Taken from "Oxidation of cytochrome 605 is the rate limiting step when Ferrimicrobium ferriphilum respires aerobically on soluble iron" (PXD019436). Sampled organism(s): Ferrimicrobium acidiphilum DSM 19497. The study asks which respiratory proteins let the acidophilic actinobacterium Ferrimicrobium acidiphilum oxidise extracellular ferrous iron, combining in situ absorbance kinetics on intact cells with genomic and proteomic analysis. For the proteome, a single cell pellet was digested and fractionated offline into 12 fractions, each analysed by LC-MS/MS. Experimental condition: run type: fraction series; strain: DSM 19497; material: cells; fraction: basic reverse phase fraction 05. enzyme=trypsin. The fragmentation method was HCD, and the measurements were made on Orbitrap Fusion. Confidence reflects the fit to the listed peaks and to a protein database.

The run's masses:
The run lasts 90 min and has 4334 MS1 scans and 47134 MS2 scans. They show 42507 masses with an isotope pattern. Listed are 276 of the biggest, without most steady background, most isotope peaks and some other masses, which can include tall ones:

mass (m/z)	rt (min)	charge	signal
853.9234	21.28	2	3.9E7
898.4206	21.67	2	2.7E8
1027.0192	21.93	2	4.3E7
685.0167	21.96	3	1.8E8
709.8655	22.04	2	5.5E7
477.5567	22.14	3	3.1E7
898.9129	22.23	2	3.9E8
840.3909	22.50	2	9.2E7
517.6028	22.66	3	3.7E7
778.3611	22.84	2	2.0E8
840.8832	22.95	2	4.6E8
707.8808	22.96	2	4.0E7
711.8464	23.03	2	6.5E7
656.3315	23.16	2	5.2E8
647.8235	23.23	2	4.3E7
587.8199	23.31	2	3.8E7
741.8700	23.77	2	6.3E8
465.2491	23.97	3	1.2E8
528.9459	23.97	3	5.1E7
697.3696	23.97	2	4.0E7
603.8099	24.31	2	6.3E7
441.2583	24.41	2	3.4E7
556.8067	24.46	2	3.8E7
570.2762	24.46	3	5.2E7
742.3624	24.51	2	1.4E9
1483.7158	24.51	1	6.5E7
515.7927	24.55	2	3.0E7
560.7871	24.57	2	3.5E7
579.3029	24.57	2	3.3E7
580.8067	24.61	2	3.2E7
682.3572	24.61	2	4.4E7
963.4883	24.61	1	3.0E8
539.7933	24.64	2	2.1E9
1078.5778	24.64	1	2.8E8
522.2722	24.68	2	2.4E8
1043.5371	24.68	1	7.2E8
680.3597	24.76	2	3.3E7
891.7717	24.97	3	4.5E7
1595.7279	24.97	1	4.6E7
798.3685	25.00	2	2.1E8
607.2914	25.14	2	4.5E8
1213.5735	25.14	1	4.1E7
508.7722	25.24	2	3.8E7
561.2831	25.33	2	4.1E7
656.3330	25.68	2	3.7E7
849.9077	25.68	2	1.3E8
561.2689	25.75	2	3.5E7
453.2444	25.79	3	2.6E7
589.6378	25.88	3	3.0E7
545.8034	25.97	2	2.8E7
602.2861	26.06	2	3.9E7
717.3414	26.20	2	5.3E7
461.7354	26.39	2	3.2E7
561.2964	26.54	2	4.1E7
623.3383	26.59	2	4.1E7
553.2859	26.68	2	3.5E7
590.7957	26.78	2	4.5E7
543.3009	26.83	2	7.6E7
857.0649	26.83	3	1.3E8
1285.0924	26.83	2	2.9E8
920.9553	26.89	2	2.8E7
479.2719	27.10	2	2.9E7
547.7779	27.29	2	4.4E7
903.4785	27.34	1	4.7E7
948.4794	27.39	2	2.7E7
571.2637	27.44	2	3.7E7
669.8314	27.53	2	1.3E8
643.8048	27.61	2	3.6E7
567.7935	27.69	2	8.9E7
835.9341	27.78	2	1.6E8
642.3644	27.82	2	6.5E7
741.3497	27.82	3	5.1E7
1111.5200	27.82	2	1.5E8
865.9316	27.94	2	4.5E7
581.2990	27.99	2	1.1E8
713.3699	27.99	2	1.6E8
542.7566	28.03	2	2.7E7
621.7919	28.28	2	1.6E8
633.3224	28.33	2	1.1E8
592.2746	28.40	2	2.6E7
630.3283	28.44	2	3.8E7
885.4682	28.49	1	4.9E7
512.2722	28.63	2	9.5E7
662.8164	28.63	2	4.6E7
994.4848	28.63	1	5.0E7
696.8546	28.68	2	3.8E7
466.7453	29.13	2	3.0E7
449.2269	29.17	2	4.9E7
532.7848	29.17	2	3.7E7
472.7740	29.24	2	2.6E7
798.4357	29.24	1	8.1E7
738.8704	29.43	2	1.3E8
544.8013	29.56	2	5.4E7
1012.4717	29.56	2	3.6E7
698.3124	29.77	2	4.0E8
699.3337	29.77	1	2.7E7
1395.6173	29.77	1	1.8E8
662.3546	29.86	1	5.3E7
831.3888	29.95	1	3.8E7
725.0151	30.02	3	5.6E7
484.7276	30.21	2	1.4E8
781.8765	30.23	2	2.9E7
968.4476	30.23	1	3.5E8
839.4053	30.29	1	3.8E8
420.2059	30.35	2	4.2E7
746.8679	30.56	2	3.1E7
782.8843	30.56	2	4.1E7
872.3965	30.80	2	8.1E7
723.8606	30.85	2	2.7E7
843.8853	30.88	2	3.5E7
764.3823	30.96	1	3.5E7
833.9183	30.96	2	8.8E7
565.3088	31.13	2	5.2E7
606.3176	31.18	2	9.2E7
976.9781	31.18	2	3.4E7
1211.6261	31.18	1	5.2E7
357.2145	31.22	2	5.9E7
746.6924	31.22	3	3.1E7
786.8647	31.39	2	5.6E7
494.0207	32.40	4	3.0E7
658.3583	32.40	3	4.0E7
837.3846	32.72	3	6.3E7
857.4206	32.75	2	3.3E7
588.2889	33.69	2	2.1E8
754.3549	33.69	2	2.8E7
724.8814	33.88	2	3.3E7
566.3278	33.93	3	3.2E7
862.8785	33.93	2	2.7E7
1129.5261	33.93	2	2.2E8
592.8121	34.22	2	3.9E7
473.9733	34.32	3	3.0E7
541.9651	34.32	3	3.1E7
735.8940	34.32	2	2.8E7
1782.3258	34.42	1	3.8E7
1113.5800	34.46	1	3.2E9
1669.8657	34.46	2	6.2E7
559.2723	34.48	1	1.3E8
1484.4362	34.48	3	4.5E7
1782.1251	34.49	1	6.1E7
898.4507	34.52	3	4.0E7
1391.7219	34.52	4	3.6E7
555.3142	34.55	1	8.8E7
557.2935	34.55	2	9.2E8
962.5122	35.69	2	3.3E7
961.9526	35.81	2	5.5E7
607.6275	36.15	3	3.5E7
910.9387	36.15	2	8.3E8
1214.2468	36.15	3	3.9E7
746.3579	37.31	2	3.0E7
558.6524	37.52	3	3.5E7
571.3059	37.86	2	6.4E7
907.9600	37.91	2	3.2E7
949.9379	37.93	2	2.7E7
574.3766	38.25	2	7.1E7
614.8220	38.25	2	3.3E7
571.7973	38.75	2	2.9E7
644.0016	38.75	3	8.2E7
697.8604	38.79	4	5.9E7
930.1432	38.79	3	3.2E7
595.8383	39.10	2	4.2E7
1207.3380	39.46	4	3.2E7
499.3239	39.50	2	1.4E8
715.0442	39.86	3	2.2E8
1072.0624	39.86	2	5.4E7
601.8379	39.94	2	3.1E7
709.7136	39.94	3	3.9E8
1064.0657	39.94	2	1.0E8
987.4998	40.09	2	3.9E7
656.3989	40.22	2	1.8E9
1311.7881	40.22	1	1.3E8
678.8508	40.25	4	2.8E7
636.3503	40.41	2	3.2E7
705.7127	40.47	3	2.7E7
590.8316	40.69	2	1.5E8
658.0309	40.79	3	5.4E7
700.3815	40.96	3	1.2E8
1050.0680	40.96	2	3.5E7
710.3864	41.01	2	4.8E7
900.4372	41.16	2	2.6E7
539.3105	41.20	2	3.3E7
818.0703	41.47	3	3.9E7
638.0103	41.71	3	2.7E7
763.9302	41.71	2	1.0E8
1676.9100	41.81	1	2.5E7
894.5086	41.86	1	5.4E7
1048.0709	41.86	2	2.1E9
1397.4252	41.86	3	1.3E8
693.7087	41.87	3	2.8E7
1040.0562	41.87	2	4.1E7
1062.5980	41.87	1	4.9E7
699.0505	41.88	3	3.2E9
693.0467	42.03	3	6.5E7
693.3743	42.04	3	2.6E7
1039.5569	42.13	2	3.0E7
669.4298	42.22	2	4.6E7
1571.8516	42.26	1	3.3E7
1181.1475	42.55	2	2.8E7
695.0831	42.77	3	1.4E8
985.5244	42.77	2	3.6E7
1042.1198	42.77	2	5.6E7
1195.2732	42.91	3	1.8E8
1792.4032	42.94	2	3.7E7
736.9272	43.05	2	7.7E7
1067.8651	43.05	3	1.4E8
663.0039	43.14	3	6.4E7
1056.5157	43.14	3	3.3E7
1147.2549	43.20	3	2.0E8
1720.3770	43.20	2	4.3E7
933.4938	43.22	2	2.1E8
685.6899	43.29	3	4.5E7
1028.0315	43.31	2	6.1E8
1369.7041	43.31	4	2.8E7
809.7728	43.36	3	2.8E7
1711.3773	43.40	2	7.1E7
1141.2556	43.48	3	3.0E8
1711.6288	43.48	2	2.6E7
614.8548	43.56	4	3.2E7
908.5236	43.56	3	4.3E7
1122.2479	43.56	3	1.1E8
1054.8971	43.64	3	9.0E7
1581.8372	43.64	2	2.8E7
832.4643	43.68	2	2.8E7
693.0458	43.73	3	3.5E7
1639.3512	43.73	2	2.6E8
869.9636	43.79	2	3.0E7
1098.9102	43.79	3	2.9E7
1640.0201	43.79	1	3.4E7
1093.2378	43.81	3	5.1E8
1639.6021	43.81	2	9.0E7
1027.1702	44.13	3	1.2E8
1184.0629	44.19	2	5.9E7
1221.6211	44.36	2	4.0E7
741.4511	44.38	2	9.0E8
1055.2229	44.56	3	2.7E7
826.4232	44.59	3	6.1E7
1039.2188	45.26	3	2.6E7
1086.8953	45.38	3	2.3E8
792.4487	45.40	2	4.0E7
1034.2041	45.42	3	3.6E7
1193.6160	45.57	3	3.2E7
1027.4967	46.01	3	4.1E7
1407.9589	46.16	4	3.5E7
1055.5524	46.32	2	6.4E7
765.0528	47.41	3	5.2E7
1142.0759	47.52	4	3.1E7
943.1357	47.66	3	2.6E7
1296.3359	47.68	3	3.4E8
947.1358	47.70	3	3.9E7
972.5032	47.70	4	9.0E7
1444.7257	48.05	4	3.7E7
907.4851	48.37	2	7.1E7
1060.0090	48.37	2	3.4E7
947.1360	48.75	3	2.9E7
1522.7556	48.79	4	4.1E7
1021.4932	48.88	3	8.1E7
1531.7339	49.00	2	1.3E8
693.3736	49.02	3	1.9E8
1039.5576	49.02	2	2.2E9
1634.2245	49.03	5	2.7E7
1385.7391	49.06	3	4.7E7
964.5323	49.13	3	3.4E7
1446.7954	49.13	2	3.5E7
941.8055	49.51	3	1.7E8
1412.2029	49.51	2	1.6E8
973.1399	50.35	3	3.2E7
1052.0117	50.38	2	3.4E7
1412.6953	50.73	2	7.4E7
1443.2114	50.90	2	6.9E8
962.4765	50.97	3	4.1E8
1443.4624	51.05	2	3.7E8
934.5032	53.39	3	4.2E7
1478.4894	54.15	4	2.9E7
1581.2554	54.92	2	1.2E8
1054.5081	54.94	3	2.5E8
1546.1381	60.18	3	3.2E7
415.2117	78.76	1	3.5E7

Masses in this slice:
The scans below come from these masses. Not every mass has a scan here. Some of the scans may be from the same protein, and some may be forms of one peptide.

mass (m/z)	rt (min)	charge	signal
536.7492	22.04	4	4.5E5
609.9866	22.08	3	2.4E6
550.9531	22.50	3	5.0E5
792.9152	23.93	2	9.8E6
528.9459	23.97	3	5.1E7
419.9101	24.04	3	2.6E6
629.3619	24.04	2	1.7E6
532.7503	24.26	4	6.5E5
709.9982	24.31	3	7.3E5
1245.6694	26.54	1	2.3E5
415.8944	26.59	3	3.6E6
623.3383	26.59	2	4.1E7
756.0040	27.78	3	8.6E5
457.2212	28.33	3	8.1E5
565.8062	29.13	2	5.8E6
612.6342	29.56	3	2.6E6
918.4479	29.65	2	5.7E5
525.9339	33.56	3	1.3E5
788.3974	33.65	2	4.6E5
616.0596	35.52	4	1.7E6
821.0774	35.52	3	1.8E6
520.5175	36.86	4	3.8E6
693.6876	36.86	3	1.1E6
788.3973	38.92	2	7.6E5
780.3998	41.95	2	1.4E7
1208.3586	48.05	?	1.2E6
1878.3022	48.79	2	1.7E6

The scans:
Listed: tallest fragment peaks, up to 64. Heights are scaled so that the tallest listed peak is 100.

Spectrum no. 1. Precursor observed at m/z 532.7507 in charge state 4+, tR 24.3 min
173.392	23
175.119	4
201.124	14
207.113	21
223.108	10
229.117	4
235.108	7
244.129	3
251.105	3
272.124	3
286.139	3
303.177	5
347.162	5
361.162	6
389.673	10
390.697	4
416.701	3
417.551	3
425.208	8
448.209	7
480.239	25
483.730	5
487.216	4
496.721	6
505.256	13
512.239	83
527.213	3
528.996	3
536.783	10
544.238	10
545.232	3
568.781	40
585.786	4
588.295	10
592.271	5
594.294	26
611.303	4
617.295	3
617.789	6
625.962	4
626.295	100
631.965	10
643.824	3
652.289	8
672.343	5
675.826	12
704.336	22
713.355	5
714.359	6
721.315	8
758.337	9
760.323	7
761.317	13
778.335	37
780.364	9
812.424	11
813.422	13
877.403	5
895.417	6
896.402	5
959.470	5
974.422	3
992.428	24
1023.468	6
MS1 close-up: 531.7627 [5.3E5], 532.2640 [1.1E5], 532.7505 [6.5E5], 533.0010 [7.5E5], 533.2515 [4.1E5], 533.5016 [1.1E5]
Top hit: SFKDNEGVDLGADKM(+15.99)AMQR (confidence 0.95)
From: Chaperone protein DnaK (dnaK, A0A0D8FY77)
Annotated peaks: {"y1": 175.119, "internal-DL-CO": 201.124, "a2": 207.113, "internal-DL": 229.117, "b2": 235.108, "internal-KD": 244.129, "internal-GVD": 272.124, "internal-EGV": 286.139, "y2": 303.177, "b6++": 361.162, "b7++": 389.673, "y6++": 390.697, "y7++": 448.209, "y9-CH4SO++": 480.239, "y8++": 483.730, "internal-KDNE": 487.216, "b9++": 496.721, "y4": 505.256, "y9++": 512.239, "y10-CH4SO++": 536.783, "y10++": 568.781, "y5-CH4SO": 588.295, "b5": 592.271, "y11-CH4SO++": 594.294, "b12++": 617.295, "y11-NH3++": 617.789, "y11++": 626.295, "y17+++": 631.965, "y5": 652.289, "y13-CH4SO++": 672.343, "y12++": 675.826, "y13++": 704.336, "b6": 721.315, "b7-H2O": 760.323, "b7-NH3": 761.317, "b7": 778.335, "b8": 877.403, "y7": 895.417, "y9-CH4SO": 959.470, "b9-H2O": 974.422, "b9": 992.428, "y9": 1023.468}

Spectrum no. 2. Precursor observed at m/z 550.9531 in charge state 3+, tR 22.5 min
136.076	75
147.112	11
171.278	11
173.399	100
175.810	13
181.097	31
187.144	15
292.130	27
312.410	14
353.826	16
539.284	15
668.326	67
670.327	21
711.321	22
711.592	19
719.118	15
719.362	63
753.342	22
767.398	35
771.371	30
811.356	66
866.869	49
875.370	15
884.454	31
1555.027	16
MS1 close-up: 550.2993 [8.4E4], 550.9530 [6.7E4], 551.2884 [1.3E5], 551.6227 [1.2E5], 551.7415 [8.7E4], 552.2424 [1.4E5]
Top hit: VRNNADTLVYQTEK (confidence 0.90)
From: Chaperone protein DnaK (dnaK, A0A0D8FY77)
Annotated peaks: {"imm. Y": 136.076, "y1": 147.112, "y5": 668.326, "b6": 670.327, "y6": 767.398, "b7": 771.371, "b8": 884.454}

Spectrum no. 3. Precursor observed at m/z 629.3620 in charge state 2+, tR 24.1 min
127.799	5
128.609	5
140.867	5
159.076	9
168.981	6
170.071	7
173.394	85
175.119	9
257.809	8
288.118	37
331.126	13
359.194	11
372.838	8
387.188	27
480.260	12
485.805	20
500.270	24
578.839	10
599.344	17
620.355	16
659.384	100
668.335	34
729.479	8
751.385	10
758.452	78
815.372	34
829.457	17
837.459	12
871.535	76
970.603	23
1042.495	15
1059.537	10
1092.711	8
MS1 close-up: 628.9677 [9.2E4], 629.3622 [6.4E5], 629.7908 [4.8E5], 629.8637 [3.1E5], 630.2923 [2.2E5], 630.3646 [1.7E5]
Top hit: TGEVLVGEVAKR (confidence 0.99)
From: Chaperone protein DnaK (dnaK, A0A0D8FY77)
Annotated peaks: {"b2": 159.076, "y1": 175.119, "b3": 288.118, "a4": 359.194, "b4": 387.188, "y9++": 485.805, "b5": 500.270, "y11++": 578.839, "b6": 599.344, "precursor-H2O++": 620.355, "y6": 659.384, "y7": 758.452, "y8": 871.535, "y9": 970.603}
Another precursor seems to contribute: SENLM(+15.99)STSFAR, charge 2, m/z 629.79; its peaks: b3 331.126, y4 480.260, y6 668.335, y7 815.372, y9 1042.495

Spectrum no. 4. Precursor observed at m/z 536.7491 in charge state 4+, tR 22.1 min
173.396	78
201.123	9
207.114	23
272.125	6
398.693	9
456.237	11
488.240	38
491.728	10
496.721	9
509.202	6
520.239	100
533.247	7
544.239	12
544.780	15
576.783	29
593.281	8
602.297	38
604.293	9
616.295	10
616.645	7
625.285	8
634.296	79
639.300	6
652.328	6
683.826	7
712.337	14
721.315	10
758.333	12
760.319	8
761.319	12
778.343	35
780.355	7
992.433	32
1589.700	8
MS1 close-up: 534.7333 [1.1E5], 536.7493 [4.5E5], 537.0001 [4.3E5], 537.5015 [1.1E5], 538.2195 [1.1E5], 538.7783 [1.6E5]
Compared with scan 1, the neutral mass is about 15.99 Da heavier. Recurring here: scan 1's b6, b7, b9 and b9++. Shifted by that mass, divided by the ion's charge: scan 1's y6++ to 398.693, y8++ to 491.728, y9++ to 520.239, y10++ to 576.783, y11++ to 634.296.
Top hit: SFKDNEGVDLGADKM(+15.99)AM(+15.99)QR (confidence 0.90)
From: Chaperone protein DnaK (dnaK, A0A0D8FY77)
Annotated peaks: {"a2": 207.114, "internal-GVD": 272.125, "y6++": 398.693, "y9-CH4SO++": 488.240, "y8++": 491.728, "b9++": 496.721, "y9++": 520.239, "y10-CH4SO++": 544.780, "y10++": 576.783, "y11-CH4SO++": 602.297, "y11-H2O++": 625.285, "y11++": 634.296, "y12++": 683.826, "y13++": 712.337, "b6": 721.315, "b7-H2O": 760.319, "b7-NH3": 761.319, "b7": 778.343, "b9": 992.433}

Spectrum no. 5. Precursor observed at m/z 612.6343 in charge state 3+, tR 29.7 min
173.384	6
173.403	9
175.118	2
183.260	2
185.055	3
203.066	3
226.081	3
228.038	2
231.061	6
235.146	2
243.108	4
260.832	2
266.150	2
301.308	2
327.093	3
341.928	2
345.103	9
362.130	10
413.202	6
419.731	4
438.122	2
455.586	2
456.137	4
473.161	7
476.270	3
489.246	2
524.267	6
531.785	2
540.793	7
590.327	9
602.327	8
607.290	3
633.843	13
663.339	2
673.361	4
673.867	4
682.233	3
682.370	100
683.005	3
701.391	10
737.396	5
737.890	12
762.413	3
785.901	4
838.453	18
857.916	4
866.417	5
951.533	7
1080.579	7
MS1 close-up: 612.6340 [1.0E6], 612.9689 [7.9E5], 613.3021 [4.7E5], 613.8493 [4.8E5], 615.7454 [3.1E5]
Top hit: DDNQPSVEIHVLQGER (confidence 0.99)
From: Chaperone protein DnaK (dnaK, A0A0D8FY77)
Annotated peaks: {"y1": 175.118, "a2": 203.066, "b2": 231.061, "internal-NQ": 243.108, "b3-H2O": 327.093, "b3": 345.103, "internal-PSVE": 413.202, "y7++": 419.731, "b4-NH3": 456.137, "b4": 473.161, "y8++": 476.270, "y4": 489.246, "y9-H2O++": 531.785, "y9++": 540.793, "y10++": 590.327, "y5": 602.327, "y11++": 633.843, "y12-H2O++": 673.361, "y12-NH3++": 673.867, "y12++": 682.370, "y6": 701.391, "y13-H2O++": 737.396, "y13-NH3++": 737.890, "y7": 838.453, "y8": 951.533, "y9": 1080.579}

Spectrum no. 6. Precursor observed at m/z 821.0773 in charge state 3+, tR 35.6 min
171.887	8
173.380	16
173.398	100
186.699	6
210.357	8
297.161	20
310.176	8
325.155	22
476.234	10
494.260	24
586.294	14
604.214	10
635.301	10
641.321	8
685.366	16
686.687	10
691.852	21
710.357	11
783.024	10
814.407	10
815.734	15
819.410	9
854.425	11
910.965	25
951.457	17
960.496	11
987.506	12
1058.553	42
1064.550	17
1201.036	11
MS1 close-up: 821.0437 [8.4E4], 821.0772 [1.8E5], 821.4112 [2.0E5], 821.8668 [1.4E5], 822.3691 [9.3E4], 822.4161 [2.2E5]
Top hit: WFAHVLASQGNWIHEVPDQAR (confidence 0.90)
From: Uncharacterized protein (FEAC_21580, A0A0D8FUY4)
Annotated peaks: {"y8++": 476.234, "y5": 586.294, "b5": 641.321, "y6": 685.366, "y7": 814.407, "y15++": 854.425, "y16++": 910.965, "y8": 951.457, "y17++": 960.496, "y9": 1064.550}

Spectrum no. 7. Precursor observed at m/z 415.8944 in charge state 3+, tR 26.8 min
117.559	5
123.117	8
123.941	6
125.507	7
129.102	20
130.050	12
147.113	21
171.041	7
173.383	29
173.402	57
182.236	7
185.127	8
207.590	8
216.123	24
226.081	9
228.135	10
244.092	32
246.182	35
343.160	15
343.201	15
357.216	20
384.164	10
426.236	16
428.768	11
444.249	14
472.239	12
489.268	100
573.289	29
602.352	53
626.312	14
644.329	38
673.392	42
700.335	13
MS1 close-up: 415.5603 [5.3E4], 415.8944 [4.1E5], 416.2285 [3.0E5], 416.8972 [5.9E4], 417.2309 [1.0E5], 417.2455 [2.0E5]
Top hit: DKVTEALNEVK (confidence 0.99)
From: Chaperone protein DnaK (dnaK, A0A0D8FY77)
Annotated peaks: {"y1-H2O": 129.102, "y1": 147.113, "internal-NE-H2O": 226.081, "internal-LN": 228.135, "internal-NE": 244.092, "y2": 246.182, "internal-NEV": 343.160, "b3": 343.201, "y3-H2O": 357.216, "b4-H2O": 426.236, "b4": 444.249, "y4-NH3": 472.239, "y4": 489.268, "b5": 573.289, "y5": 602.352, "b6-H2O": 626.312, "b6": 644.329, "y6": 673.392}

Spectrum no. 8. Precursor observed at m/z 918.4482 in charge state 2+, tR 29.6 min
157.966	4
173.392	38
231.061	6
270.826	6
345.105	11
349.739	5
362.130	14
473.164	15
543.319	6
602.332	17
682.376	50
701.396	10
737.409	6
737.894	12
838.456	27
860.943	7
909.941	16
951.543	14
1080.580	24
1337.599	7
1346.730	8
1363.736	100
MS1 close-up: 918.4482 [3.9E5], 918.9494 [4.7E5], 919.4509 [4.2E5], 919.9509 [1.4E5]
The same neutral mass as scan 5, in a different charge state and at about the same time. Shared peaks include that scan's b3, b4, y5, y6, y7, y8, y9 and y12++.
Top hit: DDNQPSVEIHVLQGER (confidence 0.99)
From: Chaperone protein DnaK (dnaK, A0A0D8FY77)
Annotated peaks: {"b2": 231.061, "b3": 345.105, "b4": 473.164, "y5": 602.332, "y12++": 682.376, "y6": 701.396, "y13-NH3++": 737.894, "y7": 838.456, "y15++": 860.943, "precursor-NH3++": 909.941, "y8": 951.543, "y9": 1080.580, "y12-NH3": 1346.730, "y12": 1363.736}

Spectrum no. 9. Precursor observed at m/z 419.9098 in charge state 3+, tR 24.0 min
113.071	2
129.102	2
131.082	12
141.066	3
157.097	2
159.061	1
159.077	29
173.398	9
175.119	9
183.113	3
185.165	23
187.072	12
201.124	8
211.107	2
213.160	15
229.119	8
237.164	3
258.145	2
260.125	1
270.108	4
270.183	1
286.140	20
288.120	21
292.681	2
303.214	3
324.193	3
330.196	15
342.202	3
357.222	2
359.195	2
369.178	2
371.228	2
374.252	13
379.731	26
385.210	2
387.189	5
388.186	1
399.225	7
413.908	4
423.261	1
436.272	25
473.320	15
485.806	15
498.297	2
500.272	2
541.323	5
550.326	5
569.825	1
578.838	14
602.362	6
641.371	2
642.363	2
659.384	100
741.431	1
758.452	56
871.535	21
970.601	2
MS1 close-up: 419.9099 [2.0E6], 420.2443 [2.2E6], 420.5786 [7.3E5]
Same neutral mass as scan 3, in a different charge state and at about the same time. Shared peaks include that scan's b5, y1, y6, y7, y8, y9, y9++ and y11++.
Top hit: TGEVLVGEVAKR (confidence 0.99)
From: Chaperone protein DnaK (dnaK, A0A0D8FY77)
Annotated peaks: {"internal-VG-CO": 129.102, "a2": 131.082, "b2-H2O": 141.066, "internal-VG": 157.097, "b2": 159.077, "y1": 175.119, "internal-VL-CO": 185.165, "internal-GE": 187.072, "internal-EV-CO": 201.124, "internal-EV-H2O": 211.107, "internal-VL": 213.160, "internal-EV": 229.119, "y4++": 237.164, "a3": 260.125, "b3-H2O": 270.108, "internal-LVG": 270.183, "internal-GEV": 286.140, "b3": 288.120, "y5-H2O++": 292.681, "y2": 303.214, "internal-EVL-H2O": 324.193, "y6++": 330.196, "internal-EVL": 342.202, "y3-NH3": 357.222, "a4": 359.195, "b4-H2O": 369.178, "y3": 374.252, "y7++": 379.731, "internal-VGEV": 385.210, "b4": 387.189, "internal-GEVL": 399.225, "precursor-H2O+++": 413.908, "y8++": 436.272, "y4": 473.320, "y9++": 485.806, "b5": 500.272, "y10-H2O++": 541.323, "y10++": 550.326, "y11++": 578.838, "y5": 602.362, "y6-H2O": 641.371, "y6-NH3": 642.363, "y6": 659.384, "y7-NH3": 741.431, "y7": 758.452, "y8": 871.535, "y9": 970.601}

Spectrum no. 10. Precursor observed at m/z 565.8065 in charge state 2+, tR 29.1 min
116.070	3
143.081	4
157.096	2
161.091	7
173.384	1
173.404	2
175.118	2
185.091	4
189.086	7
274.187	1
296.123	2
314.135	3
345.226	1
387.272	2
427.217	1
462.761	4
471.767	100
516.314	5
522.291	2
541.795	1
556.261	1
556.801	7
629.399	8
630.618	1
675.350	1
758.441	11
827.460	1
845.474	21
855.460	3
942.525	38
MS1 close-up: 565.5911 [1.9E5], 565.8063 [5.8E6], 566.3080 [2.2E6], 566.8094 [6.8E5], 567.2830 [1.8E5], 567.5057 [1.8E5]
Top hit: STPSELELVR (confidence 0.99)
From: Uncharacterized protein (FEAC_21580, A0A0D8FUY4)
Annotated peaks: {"internal-PS-CO": 157.096, "a2": 161.091, "y1": 175.118, "internal-PS": 185.091, "b2": 189.086, "y2": 274.187, "internal-PSE-H2O": 296.123, "internal-PSE": 314.135, "y3": 387.272, "internal-PSEL": 427.217, "y8-H2O++": 462.761, "y8++": 471.767, "y4": 516.314, "y9++": 522.291, "internal-PSELE": 556.261, "precursor-H2O++": 556.801, "y5": 629.399, "y6": 758.441, "y7-H2O": 827.460, "y7": 845.474, "y8": 942.525}

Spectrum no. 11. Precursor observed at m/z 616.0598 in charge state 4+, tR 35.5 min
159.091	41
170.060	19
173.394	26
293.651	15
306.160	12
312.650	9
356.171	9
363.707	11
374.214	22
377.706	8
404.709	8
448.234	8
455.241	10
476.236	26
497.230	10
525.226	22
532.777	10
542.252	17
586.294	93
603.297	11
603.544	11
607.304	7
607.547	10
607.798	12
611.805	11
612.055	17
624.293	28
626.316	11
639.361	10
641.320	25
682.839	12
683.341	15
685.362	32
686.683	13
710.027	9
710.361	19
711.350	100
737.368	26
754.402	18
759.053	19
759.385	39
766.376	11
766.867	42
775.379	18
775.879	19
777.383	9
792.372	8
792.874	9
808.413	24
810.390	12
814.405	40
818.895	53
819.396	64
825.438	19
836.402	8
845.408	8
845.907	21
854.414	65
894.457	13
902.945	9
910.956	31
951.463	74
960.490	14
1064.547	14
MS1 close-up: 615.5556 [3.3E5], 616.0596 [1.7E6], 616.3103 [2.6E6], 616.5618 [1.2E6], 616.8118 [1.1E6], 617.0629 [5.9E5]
Same neutral mass as scan 6, at another charge and at about the same time. Recurring here: that scan's y6, y7, y8, y8++, y9, y15++, y16++ and y17++.
Top hit: WFAHVLASQGNWIHEVPDQAR (confidence 0.99)
From: Uncharacterized protein (FEAC_21580, A0A0D8FUY4)
Annotated peaks: {"imm. W": 159.091, "y5++": 293.651, "a2": 306.160, "internal-FAH": 356.171, "y3": 374.214, "b6++": 377.706, "internal-FAHV": 455.241, "y8++": 476.236, "y9++": 532.777, "b4": 542.252, "y5": 586.294, "precursor-NH3++++": 611.805, "precursor-NH3++++ isotope": 612.055, "b5": 641.320, "y11++": 682.839, "y11++ isotope": 683.341, "y6": 685.362, "y19+++": 710.027, "y19+++ isotope": 710.361, "y12++": 711.350, "b6": 754.402, "y20+++": 759.053, "y20+++ isotope": 759.385, "y13-H2O++": 766.376, "y13-NH3++": 766.867, "y13++": 775.379, "y13++ isotope": 775.879, "y7": 814.405, "y14++": 818.895, "y14++ isotope": 819.396, "b7": 825.438, "y15-H2O++": 845.408, "y15-NH3++": 845.907, "y15++": 854.414, "b8-H2O": 894.457, "y16++": 910.956, "y8": 951.463, "y17++": 960.490, "y9": 1064.547}

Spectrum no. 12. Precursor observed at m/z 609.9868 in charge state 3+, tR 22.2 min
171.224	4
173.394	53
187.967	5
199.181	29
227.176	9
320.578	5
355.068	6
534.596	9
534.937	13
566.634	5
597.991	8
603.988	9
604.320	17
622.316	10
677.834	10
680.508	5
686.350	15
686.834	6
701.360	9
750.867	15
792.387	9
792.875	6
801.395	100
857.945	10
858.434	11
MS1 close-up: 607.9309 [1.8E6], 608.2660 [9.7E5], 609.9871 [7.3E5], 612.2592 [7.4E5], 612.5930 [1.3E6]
Top hit: LLTEQGDKLEGPERDK (confidence 0.90)
From: Chaperone protein DnaK (dnaK, A0A0D8FY77)
Annotated peaks: {"a2": 199.181, "b2": 227.176, "y14+++": 534.596, "precursor-H2O+++": 603.988, "precursor-NH3+++": 604.320, "y11++": 622.316, "y12-NH3++": 677.834, "y12++": 686.350, "y6": 701.360, "y13++": 750.867, "y14-H2O++": 792.387, "y14-NH3++": 792.875, "y14++": 801.395, "y15++": 857.945}

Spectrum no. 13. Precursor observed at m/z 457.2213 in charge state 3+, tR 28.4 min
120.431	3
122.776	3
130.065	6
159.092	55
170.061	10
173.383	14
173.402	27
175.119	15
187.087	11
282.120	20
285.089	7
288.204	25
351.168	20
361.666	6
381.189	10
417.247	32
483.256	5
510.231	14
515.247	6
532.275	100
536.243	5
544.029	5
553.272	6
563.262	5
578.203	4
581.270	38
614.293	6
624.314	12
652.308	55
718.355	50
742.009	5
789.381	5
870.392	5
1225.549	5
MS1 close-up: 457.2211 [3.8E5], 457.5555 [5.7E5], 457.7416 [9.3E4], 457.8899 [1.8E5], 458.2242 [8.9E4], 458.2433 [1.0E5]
Top hit: SGHVEAAWDELR (confidence 0.99)
From: Ribbon-helix-helix protein CopG domain-containing protein (FEAC_25430, A0A0D8FRE8)
Annotated peaks: {"imm. W": 159.092, "y1": 175.119, "b3": 282.120, "y2": 288.204, "y5-NH3++": 351.168, "b4": 381.189, "y3": 417.247, "b5": 510.231, "y4-NH3": 515.247, "y4": 532.275, "a6": 553.272, "b6-H2O": 563.262, "b6": 581.270, "a7": 624.314, "b7": 652.308, "y5": 718.355}

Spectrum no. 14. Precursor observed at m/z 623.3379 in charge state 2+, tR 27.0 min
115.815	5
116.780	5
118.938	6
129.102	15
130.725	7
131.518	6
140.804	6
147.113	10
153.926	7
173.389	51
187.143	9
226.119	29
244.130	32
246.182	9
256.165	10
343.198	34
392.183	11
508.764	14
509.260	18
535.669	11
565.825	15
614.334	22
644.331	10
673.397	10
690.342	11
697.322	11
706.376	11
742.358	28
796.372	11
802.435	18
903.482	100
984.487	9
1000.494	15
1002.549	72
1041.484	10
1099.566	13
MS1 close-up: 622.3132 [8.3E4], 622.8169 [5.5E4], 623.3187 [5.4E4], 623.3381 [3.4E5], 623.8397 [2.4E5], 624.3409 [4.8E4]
Same neutral mass as scan 7, at another charge and at about the same time. Shared peaks include scan 7's b3, b6, y1 and y2.
Top hit: DKVTEALNEVK (confidence 0.99)
From: Chaperone protein DnaK (dnaK, A0A0D8FY77)
Annotated peaks: {"y1-H2O": 129.102, "y1": 147.113, "b2-H2O": 226.119, "b2": 244.130, "y2": 246.182, "b3": 343.198, "y10++": 565.825, "precursor-H2O++": 614.334, "b6": 644.331, "y7": 802.435, "y8": 903.482, "b9": 1000.494, "y9": 1002.549, "b10": 1099.566}

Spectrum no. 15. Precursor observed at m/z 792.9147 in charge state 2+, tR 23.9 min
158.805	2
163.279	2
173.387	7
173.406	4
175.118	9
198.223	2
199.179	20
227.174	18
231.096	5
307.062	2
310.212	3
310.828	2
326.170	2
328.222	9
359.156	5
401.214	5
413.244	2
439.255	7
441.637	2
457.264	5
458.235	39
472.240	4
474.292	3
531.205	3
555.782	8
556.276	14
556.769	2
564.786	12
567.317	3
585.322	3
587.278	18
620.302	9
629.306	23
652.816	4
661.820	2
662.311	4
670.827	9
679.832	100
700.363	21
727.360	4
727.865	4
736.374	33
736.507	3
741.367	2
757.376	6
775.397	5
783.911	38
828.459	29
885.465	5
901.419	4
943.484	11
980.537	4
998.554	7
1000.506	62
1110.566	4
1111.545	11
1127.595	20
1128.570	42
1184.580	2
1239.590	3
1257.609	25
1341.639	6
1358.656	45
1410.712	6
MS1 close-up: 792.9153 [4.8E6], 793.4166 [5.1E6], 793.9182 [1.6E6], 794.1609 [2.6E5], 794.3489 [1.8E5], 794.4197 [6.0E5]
Compared with scan 12, the neutral mass is about 243.12 Da lighter. Shared peaks include that scan's b2. Shifted by that mass, divided by the ion's charge: scan 12's y6 to 458.235 (y4 here), y12++ to 564.786 (y10++ here), y13++ to 629.306 (y11++ here), y14++ to 679.832 (y12++ here), y15++ to 736.374 (y13++ here).
Top hit: LLTEQGDKLEGPER (confidence 0.99)
From: Chaperone protein DnaK (dnaK, A0A0D8FY77)
Annotated peaks: {"y1": 175.118, "a2": 199.179, "b2": 227.174, "internal-TE": 231.096, "b3-H2O": 310.212, "b3": 328.222, "internal-TEQ": 359.156, "y3": 401.214, "b4-H2O": 439.255, "b4": 457.264, "y4": 458.235, "internal-LTEQ": 472.240, "b10-NH3++": 555.782, "y10-NH3++": 556.276, "y10++": 564.786, "b5-H2O": 567.317, "b5": 585.322, "y5": 587.278, "y11-H2O++": 620.302, "y11++": 629.306, "y12-H2O++": 670.827, "y12++": 679.832, "y6": 700.363, "y13-NH3++": 727.865, "y13++": 736.374, "b7": 757.376, "precursor-H2O++": 783.911, "y7": 828.459, "b8": 885.465, "y8": 943.484, "b9-H2O": 980.537, "b9": 998.554, "y9": 1000.506, "b10-NH3": 1110.566, "y10-NH3": 1111.545, "b10": 1127.595, "y10": 1128.570, "y11-H2O": 1239.590, "y11": 1257.609, "y12-NH3": 1341.639, "y12": 1358.656, "b13": 1410.712}

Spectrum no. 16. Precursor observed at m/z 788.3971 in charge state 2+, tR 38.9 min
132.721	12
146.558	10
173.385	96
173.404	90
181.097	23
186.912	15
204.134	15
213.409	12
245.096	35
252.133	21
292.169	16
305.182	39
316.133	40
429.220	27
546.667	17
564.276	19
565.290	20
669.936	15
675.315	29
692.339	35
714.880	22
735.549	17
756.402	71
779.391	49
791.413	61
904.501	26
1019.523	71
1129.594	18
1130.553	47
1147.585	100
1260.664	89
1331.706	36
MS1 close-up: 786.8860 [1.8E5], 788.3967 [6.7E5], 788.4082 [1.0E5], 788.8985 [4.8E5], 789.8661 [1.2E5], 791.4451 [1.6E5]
Top hit: M(+15.99)PAIQDLVQQMTGK (confidence 0.99)
From: Chaperone protein DnaK (dnaK, A0A0D8FY77)
Annotated peaks: {"b2-CH4SO": 181.097, "y2": 204.134, "b2": 245.096, "b3-CH4SO": 252.133, "y3": 305.182, "b3": 316.133, "b4": 429.220, "y5": 564.276, "y10-H2O++": 565.290, "y6-NH3": 675.315, "y6": 692.339, "y13++": 714.880, "precursor-CH4SO++": 756.402, "precursor-H2O++": 779.391, "y7": 791.413, "y8": 904.501, "y9": 1019.523, "y10-NH3": 1130.553, "y10": 1147.585, "y11": 1260.664, "y12": 1331.706}

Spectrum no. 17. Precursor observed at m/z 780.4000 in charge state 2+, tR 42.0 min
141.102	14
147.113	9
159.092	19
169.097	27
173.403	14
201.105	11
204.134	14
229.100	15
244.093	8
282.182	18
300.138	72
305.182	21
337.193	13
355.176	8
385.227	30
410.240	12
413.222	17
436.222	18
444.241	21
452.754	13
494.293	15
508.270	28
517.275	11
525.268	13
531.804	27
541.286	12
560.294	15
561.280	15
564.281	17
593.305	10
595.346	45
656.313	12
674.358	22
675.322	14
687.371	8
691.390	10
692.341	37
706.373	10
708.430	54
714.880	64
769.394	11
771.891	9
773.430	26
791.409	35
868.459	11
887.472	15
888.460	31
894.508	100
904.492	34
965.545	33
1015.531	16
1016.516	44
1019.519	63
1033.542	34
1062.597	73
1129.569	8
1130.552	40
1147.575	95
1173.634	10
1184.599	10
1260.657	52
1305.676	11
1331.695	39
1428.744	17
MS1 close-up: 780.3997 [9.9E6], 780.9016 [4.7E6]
Compared with scan 16, the neutral mass is about 15.99 Da lighter. The peaks in common include that scan's y6, y7, y8, y9, y10, y11, y12 and y13++. Shifted by that mass: that scan's b2 to 229.100, b3 to 300.138, b4 to 413.222.
Top hit: MPAIQDLVQQMTGK (confidence 0.99)
From: Chaperone protein DnaK (dnaK, A0A0D8FY77)
Annotated peaks: {"internal-PA-CO": 141.102, "y1": 147.113, "internal-PA": 169.097, "a2": 201.105, "y2": 204.134, "b2": 229.100, "internal-QD": 244.093, "internal-PAI": 282.182, "b3": 300.138, "y3": 305.182, "a4": 385.227, "internal-PAIQ": 410.240, "b4": 413.222, "y4": 436.222, "y8-NH3++": 444.241, "y8++": 452.754, "internal-PAIQD": 525.268, "b5": 541.286, "y5": 564.281, "b6": 656.313, "y6": 692.341, "y13-NH3++": 706.373, "y13++": 714.880, "b7": 769.394, "precursor-NH3++": 771.891, "y7": 791.409, "b8": 868.459, "y8-NH3": 887.472, "y8": 904.492, "y9": 1019.519, "y10-H2O": 1129.569, "y10-NH3": 1130.552, "y10": 1147.575, "y11": 1260.657, "y12": 1331.695, "y13": 1428.744}

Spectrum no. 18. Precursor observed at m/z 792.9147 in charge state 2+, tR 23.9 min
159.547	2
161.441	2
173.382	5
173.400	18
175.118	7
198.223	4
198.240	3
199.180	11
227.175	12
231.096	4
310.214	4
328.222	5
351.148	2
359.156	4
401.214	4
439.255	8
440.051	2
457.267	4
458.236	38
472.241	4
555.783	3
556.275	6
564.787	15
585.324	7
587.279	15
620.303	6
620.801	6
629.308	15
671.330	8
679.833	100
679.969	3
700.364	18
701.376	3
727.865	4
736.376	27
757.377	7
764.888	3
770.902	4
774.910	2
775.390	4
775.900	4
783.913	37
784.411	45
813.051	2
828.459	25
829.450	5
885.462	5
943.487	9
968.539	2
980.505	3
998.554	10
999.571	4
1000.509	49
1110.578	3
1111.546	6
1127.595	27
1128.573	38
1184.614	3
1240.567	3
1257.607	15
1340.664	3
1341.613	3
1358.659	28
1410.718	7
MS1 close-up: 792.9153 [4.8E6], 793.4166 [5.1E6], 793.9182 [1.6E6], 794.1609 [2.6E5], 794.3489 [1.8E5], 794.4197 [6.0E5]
Same precursor as scan 15 and at about the same time. Recurring here: that scan's y9, y10, y10++, y11, y11++, y12, y12++ and y13++.
Top hit: LLTEQGDKLEGPER (confidence 0.99)
From: Chaperone protein DnaK (dnaK, A0A0D8FY77)
Annotated peaks: {"y1": 175.118, "a2": 199.180, "b2": 227.175, "internal-TE": 231.096, "b3-H2O": 310.214, "b3": 328.222, "internal-TEQ": 359.156, "y3": 401.214, "b4-H2O": 439.255, "b4": 457.267, "y4": 458.236, "y8++": 472.241, "b10-NH3++": 555.783, "y10-NH3++": 556.275, "y10++": 564.787, "b5": 585.324, "y5": 587.279, "y11-H2O++": 620.303, "y11-NH3++": 620.801, "y11++": 629.308, "y12++": 679.833, "y6": 700.364, "y13-NH3++": 727.865, "y13++": 736.376, "b7": 757.377, "precursor-H2O++": 783.913, "precursor-NH3++": 784.411, "y7": 828.459, "b8": 885.462, "y8": 943.487, "b9": 998.554, "y9": 1000.509, "b10-NH3": 1110.578, "y10-NH3": 1111.546, "b10": 1127.595, "y10": 1128.573, "b11": 1184.614, "y11-NH3": 1240.567, "y11": 1257.607, "y12": 1358.659, "b13": 1410.718}

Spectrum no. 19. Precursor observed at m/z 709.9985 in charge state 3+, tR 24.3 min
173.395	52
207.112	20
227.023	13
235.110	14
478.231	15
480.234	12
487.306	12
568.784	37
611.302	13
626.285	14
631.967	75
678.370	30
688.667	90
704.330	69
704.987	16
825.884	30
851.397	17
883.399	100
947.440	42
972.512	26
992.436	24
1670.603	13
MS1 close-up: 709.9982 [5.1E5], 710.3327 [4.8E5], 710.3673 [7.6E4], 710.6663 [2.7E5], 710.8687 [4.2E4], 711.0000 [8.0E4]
Same neutral mass as scan 1, at another charge and at about the same time. Shared peaks include scan 1's b2, b9, y10++ and y17+++.
Top hit: SFKDNEGVDLGADKM(+15.99)AMQR (confidence 0.50); alternatively SFKDNEGVDLGADKMAM(+15.99)QR (confidence 0.40)
From: Chaperone protein DnaK (dnaK, A0A0D8FY77)
Annotated peaks, assuming the first: {"a2": 207.112, "b2": 235.110, "b4": 478.231, "y10++": 568.784, "y17+++": 631.967, "precursor-CH4SO+++": 688.667, "y15++": 825.884, "y16-CH4SO++": 851.397, "y16++": 883.399, "y17++": 947.440, "b9": 992.436}

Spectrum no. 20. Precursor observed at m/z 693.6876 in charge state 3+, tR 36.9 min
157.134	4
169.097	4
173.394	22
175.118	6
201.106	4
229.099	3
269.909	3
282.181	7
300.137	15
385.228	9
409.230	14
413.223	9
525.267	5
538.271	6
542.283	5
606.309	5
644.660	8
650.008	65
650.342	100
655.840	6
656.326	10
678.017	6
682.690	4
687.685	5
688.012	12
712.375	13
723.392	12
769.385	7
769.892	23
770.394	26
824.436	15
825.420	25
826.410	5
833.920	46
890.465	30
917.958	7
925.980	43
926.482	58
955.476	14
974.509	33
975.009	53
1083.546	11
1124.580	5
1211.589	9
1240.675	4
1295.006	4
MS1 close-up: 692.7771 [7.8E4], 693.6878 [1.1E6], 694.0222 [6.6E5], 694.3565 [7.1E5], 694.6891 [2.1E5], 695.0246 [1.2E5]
Against scan 17, this peptide measures about 519.26 Da heavier. Recurring here: scan 17's b2, b3, b4 and b7. Shifted by that mass: that scan's y2 to 723.392 (y6 here), y3 to 824.436 (y7 here), y4 to 955.476 (y8 here), y5 to 1083.546 (y9 here), y6 to 1211.589 (y10 here).
Top hit: MPAIQDLVQQMTGKEPHR (confidence 0.99)
From: Chaperone protein DnaK (dnaK, A0A0D8FY77)
Annotated peaks: {"internal-PA": 169.097, "y1": 175.118, "a2": 201.106, "b2": 229.099, "internal-PAI": 282.181, "b3": 300.137, "a4": 385.228, "y3": 409.230, "b4": 413.223, "internal-PAIQD": 525.267, "y4": 538.271, "y10++": 606.309, "y17+++": 650.008, "y17+++ isotope": 650.342, "y11++": 655.840, "precursor-H2O+++": 687.685, "precursor-NH3+++": 688.012, "y12++": 712.375, "y6": 723.392, "b7": 769.385, "y13++": 769.892, "y13++ isotope": 770.394, "y7": 824.436, "y14-NH3++": 825.420, "y14++": 833.920, "y15++": 890.465, "y16++": 925.980, "y16++ isotope": 926.482, "y8": 955.476, "y17++": 974.509, "y17++ isotope": 975.009, "y9": 1083.546, "b10": 1124.580, "y10": 1211.589}

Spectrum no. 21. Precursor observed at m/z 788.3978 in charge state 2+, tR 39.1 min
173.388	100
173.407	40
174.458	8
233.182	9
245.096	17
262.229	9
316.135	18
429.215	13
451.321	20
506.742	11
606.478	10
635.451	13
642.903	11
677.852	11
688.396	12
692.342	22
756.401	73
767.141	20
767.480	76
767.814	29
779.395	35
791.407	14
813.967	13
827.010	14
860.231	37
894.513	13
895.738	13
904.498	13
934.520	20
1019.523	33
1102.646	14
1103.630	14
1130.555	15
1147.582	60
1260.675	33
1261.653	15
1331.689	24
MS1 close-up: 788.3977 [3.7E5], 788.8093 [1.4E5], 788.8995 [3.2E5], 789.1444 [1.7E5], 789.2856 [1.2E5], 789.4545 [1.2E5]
The same precursor as scan 16 and at about the same time. Recurring here: scan 16's b4, y6, y7, y8, y9, y10, y11 and y12.
Top hit: M(+15.99)PAIQDLVQQMTGK (confidence 0.99)
From: Chaperone protein DnaK (dnaK, A0A0D8FY77)
Annotated peaks: {"b2": 245.096, "b3": 316.135, "b4": 429.215, "y6": 692.342, "precursor-CH4SO++": 756.401, "precursor-H2O++": 779.395, "y7": 791.407, "y8": 904.498, "y9": 1019.523, "y10-NH3": 1130.555, "y10": 1147.582, "y11": 1260.675, "y12": 1331.689}

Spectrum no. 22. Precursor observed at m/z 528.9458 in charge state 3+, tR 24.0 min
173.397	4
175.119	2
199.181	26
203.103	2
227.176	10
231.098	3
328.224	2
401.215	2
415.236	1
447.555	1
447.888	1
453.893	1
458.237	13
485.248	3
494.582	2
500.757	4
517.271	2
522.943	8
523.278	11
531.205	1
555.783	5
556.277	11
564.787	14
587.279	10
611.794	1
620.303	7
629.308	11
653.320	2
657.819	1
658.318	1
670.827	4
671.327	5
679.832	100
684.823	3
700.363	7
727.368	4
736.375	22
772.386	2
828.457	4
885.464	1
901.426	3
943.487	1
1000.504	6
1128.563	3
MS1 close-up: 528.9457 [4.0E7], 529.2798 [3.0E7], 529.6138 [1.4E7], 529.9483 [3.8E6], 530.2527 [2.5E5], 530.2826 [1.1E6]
Same neutral mass as scan 15, at another charge and at about the same time. The peaks in common include that scan's y7, y8, y9, y10, y10++, y11++, y12++ and y13++.
Top hit: LLTEQGDKLEGPER (confidence 0.99)
From: Chaperone protein DnaK (dnaK, A0A0D8FY77)
Annotated peaks: {"y1": 175.119, "a2": 199.181, "internal-TE-CO": 203.103, "b2": 227.176, "internal-TE": 231.098, "b3": 328.224, "y3": 401.215, "y4": 458.237, "y9++": 500.757, "precursor-H2O+++": 522.943, "precursor-H2O+++ isotope": 523.278, "b10-NH3++": 555.783, "y10-NH3++": 556.277, "y10++": 564.787, "y5": 587.279, "y11-H2O++": 620.303, "y11++": 629.308, "y12-H2O++": 670.827, "y12-H2O++ isotope": 671.327, "y12++": 679.832, "y6": 700.363, "y13-H2O++": 727.368, "y13++": 736.375, "y7": 828.457, "b8": 885.464, "y8": 943.487, "y9": 1000.504, "y10": 1128.563}

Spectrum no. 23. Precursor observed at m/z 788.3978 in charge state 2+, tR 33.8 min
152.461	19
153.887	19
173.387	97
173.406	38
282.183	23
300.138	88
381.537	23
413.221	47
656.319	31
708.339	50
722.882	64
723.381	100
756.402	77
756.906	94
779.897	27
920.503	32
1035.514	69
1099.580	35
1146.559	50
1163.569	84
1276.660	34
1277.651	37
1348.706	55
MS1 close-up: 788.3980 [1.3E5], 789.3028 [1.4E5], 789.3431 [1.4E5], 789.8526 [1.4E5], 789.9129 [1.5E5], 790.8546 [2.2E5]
Compared with scan 17, the neutral mass is about 16.00 Da heavier. Shared peaks include that scan's b3, b4 and b6. Moved by the same mass: scan 17's y6 to 708.339, y8 to 920.503, y9 to 1035.514, y10 to 1163.569, y11 to 1276.660.
Top hit: MPAIQDLVQQM(+15.99)TGK (confidence 0.90)
From: Chaperone protein DnaK (dnaK, A0A0D8FY77)
Annotated peaks: {"internal-PAI": 282.183, "b3": 300.138, "b4": 413.221, "b6": 656.319, "y6": 708.339, "y13++": 722.882, "y13++ isotope": 723.381, "precursor-CH4SO++": 756.402, "precursor-CH4SO++ isotope": 756.906, "precursor-NH3++": 779.897, "y8": 920.503, "y9": 1035.514, "y10-CH4SO": 1099.580, "y10-NH3": 1146.559, "y10": 1163.569, "y11": 1276.660}

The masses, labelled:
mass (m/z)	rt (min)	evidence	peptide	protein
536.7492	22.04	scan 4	SFKDNEGVDLGADKM(+15.99)AM(+15.99)QR	dnaK
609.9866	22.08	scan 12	LLTEQGDKLEGPERDK	dnaK
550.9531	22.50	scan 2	VRNNADTLVYQTEK	dnaK
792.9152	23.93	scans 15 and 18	LLTEQGDKLEGPER	dnaK
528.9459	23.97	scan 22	LLTEQGDKLEGPER	dnaK
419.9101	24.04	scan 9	TGEVLVGEVAKR	dnaK
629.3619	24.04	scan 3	TGEVLVGEVAKR	dnaK
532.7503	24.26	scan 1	SFKDNEGVDLGADKM(+15.99)AMQR	dnaK
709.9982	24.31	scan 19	SFKDNEGVDLGADKM(+15.99)AMQR (site uncertain)	dnaK
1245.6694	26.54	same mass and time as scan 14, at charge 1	DKVTEALNEVK	dnaK
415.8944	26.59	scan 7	DKVTEALNEVK	dnaK
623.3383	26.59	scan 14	DKVTEALNEVK	dnaK
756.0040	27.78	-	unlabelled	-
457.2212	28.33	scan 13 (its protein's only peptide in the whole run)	SGHVEAAWDELR	Ribbon-helix-helix protein CopG domain-containing protein (A0A0D8FRE8) (rests on one peptide)
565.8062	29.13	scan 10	STPSELELVR	Uncharacterized protein (A0A0D8FUY4)
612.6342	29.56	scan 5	DDNQPSVEIHVLQGER	dnaK
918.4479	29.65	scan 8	DDNQPSVEIHVLQGER	dnaK
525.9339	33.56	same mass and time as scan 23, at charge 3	MPAIQDLVQQM(+15.99)TGK	dnaK
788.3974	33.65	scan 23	MPAIQDLVQQM(+15.99)TGK	dnaK
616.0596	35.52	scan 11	WFAHVLASQGNWIHEVPDQAR	Uncharacterized protein (A0A0D8FUY4)
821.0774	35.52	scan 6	WFAHVLASQGNWIHEVPDQAR	Uncharacterized protein (A0A0D8FUY4)
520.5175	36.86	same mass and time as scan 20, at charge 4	MPAIQDLVQQMTGKEPHR	dnaK
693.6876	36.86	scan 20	MPAIQDLVQQMTGKEPHR	dnaK
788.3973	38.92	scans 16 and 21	M(+15.99)PAIQDLVQQMTGK	dnaK
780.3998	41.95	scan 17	MPAIQDLVQQMTGK	dnaK
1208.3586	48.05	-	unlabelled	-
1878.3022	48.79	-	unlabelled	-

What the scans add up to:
- Scans 1, 2, 3, 4, 5, 7, 8, 9, 12, 14, 15, 16, 17, 18, 19, 20, 21, 22 and 23: 9 peptides of Chaperone protein DnaK (dnaK, A0A0D8FY77). These scans cover residues 45-56, 215-233, 318-335, 402-417 and 507-545 of its 618 residues.
- Scans 6, 10 and 11: 2 peptides of Uncharacterized protein (FEAC_21580, A0A0D8FUY4). These scans cover residues 2-11 and 177-197 of its 272 residues.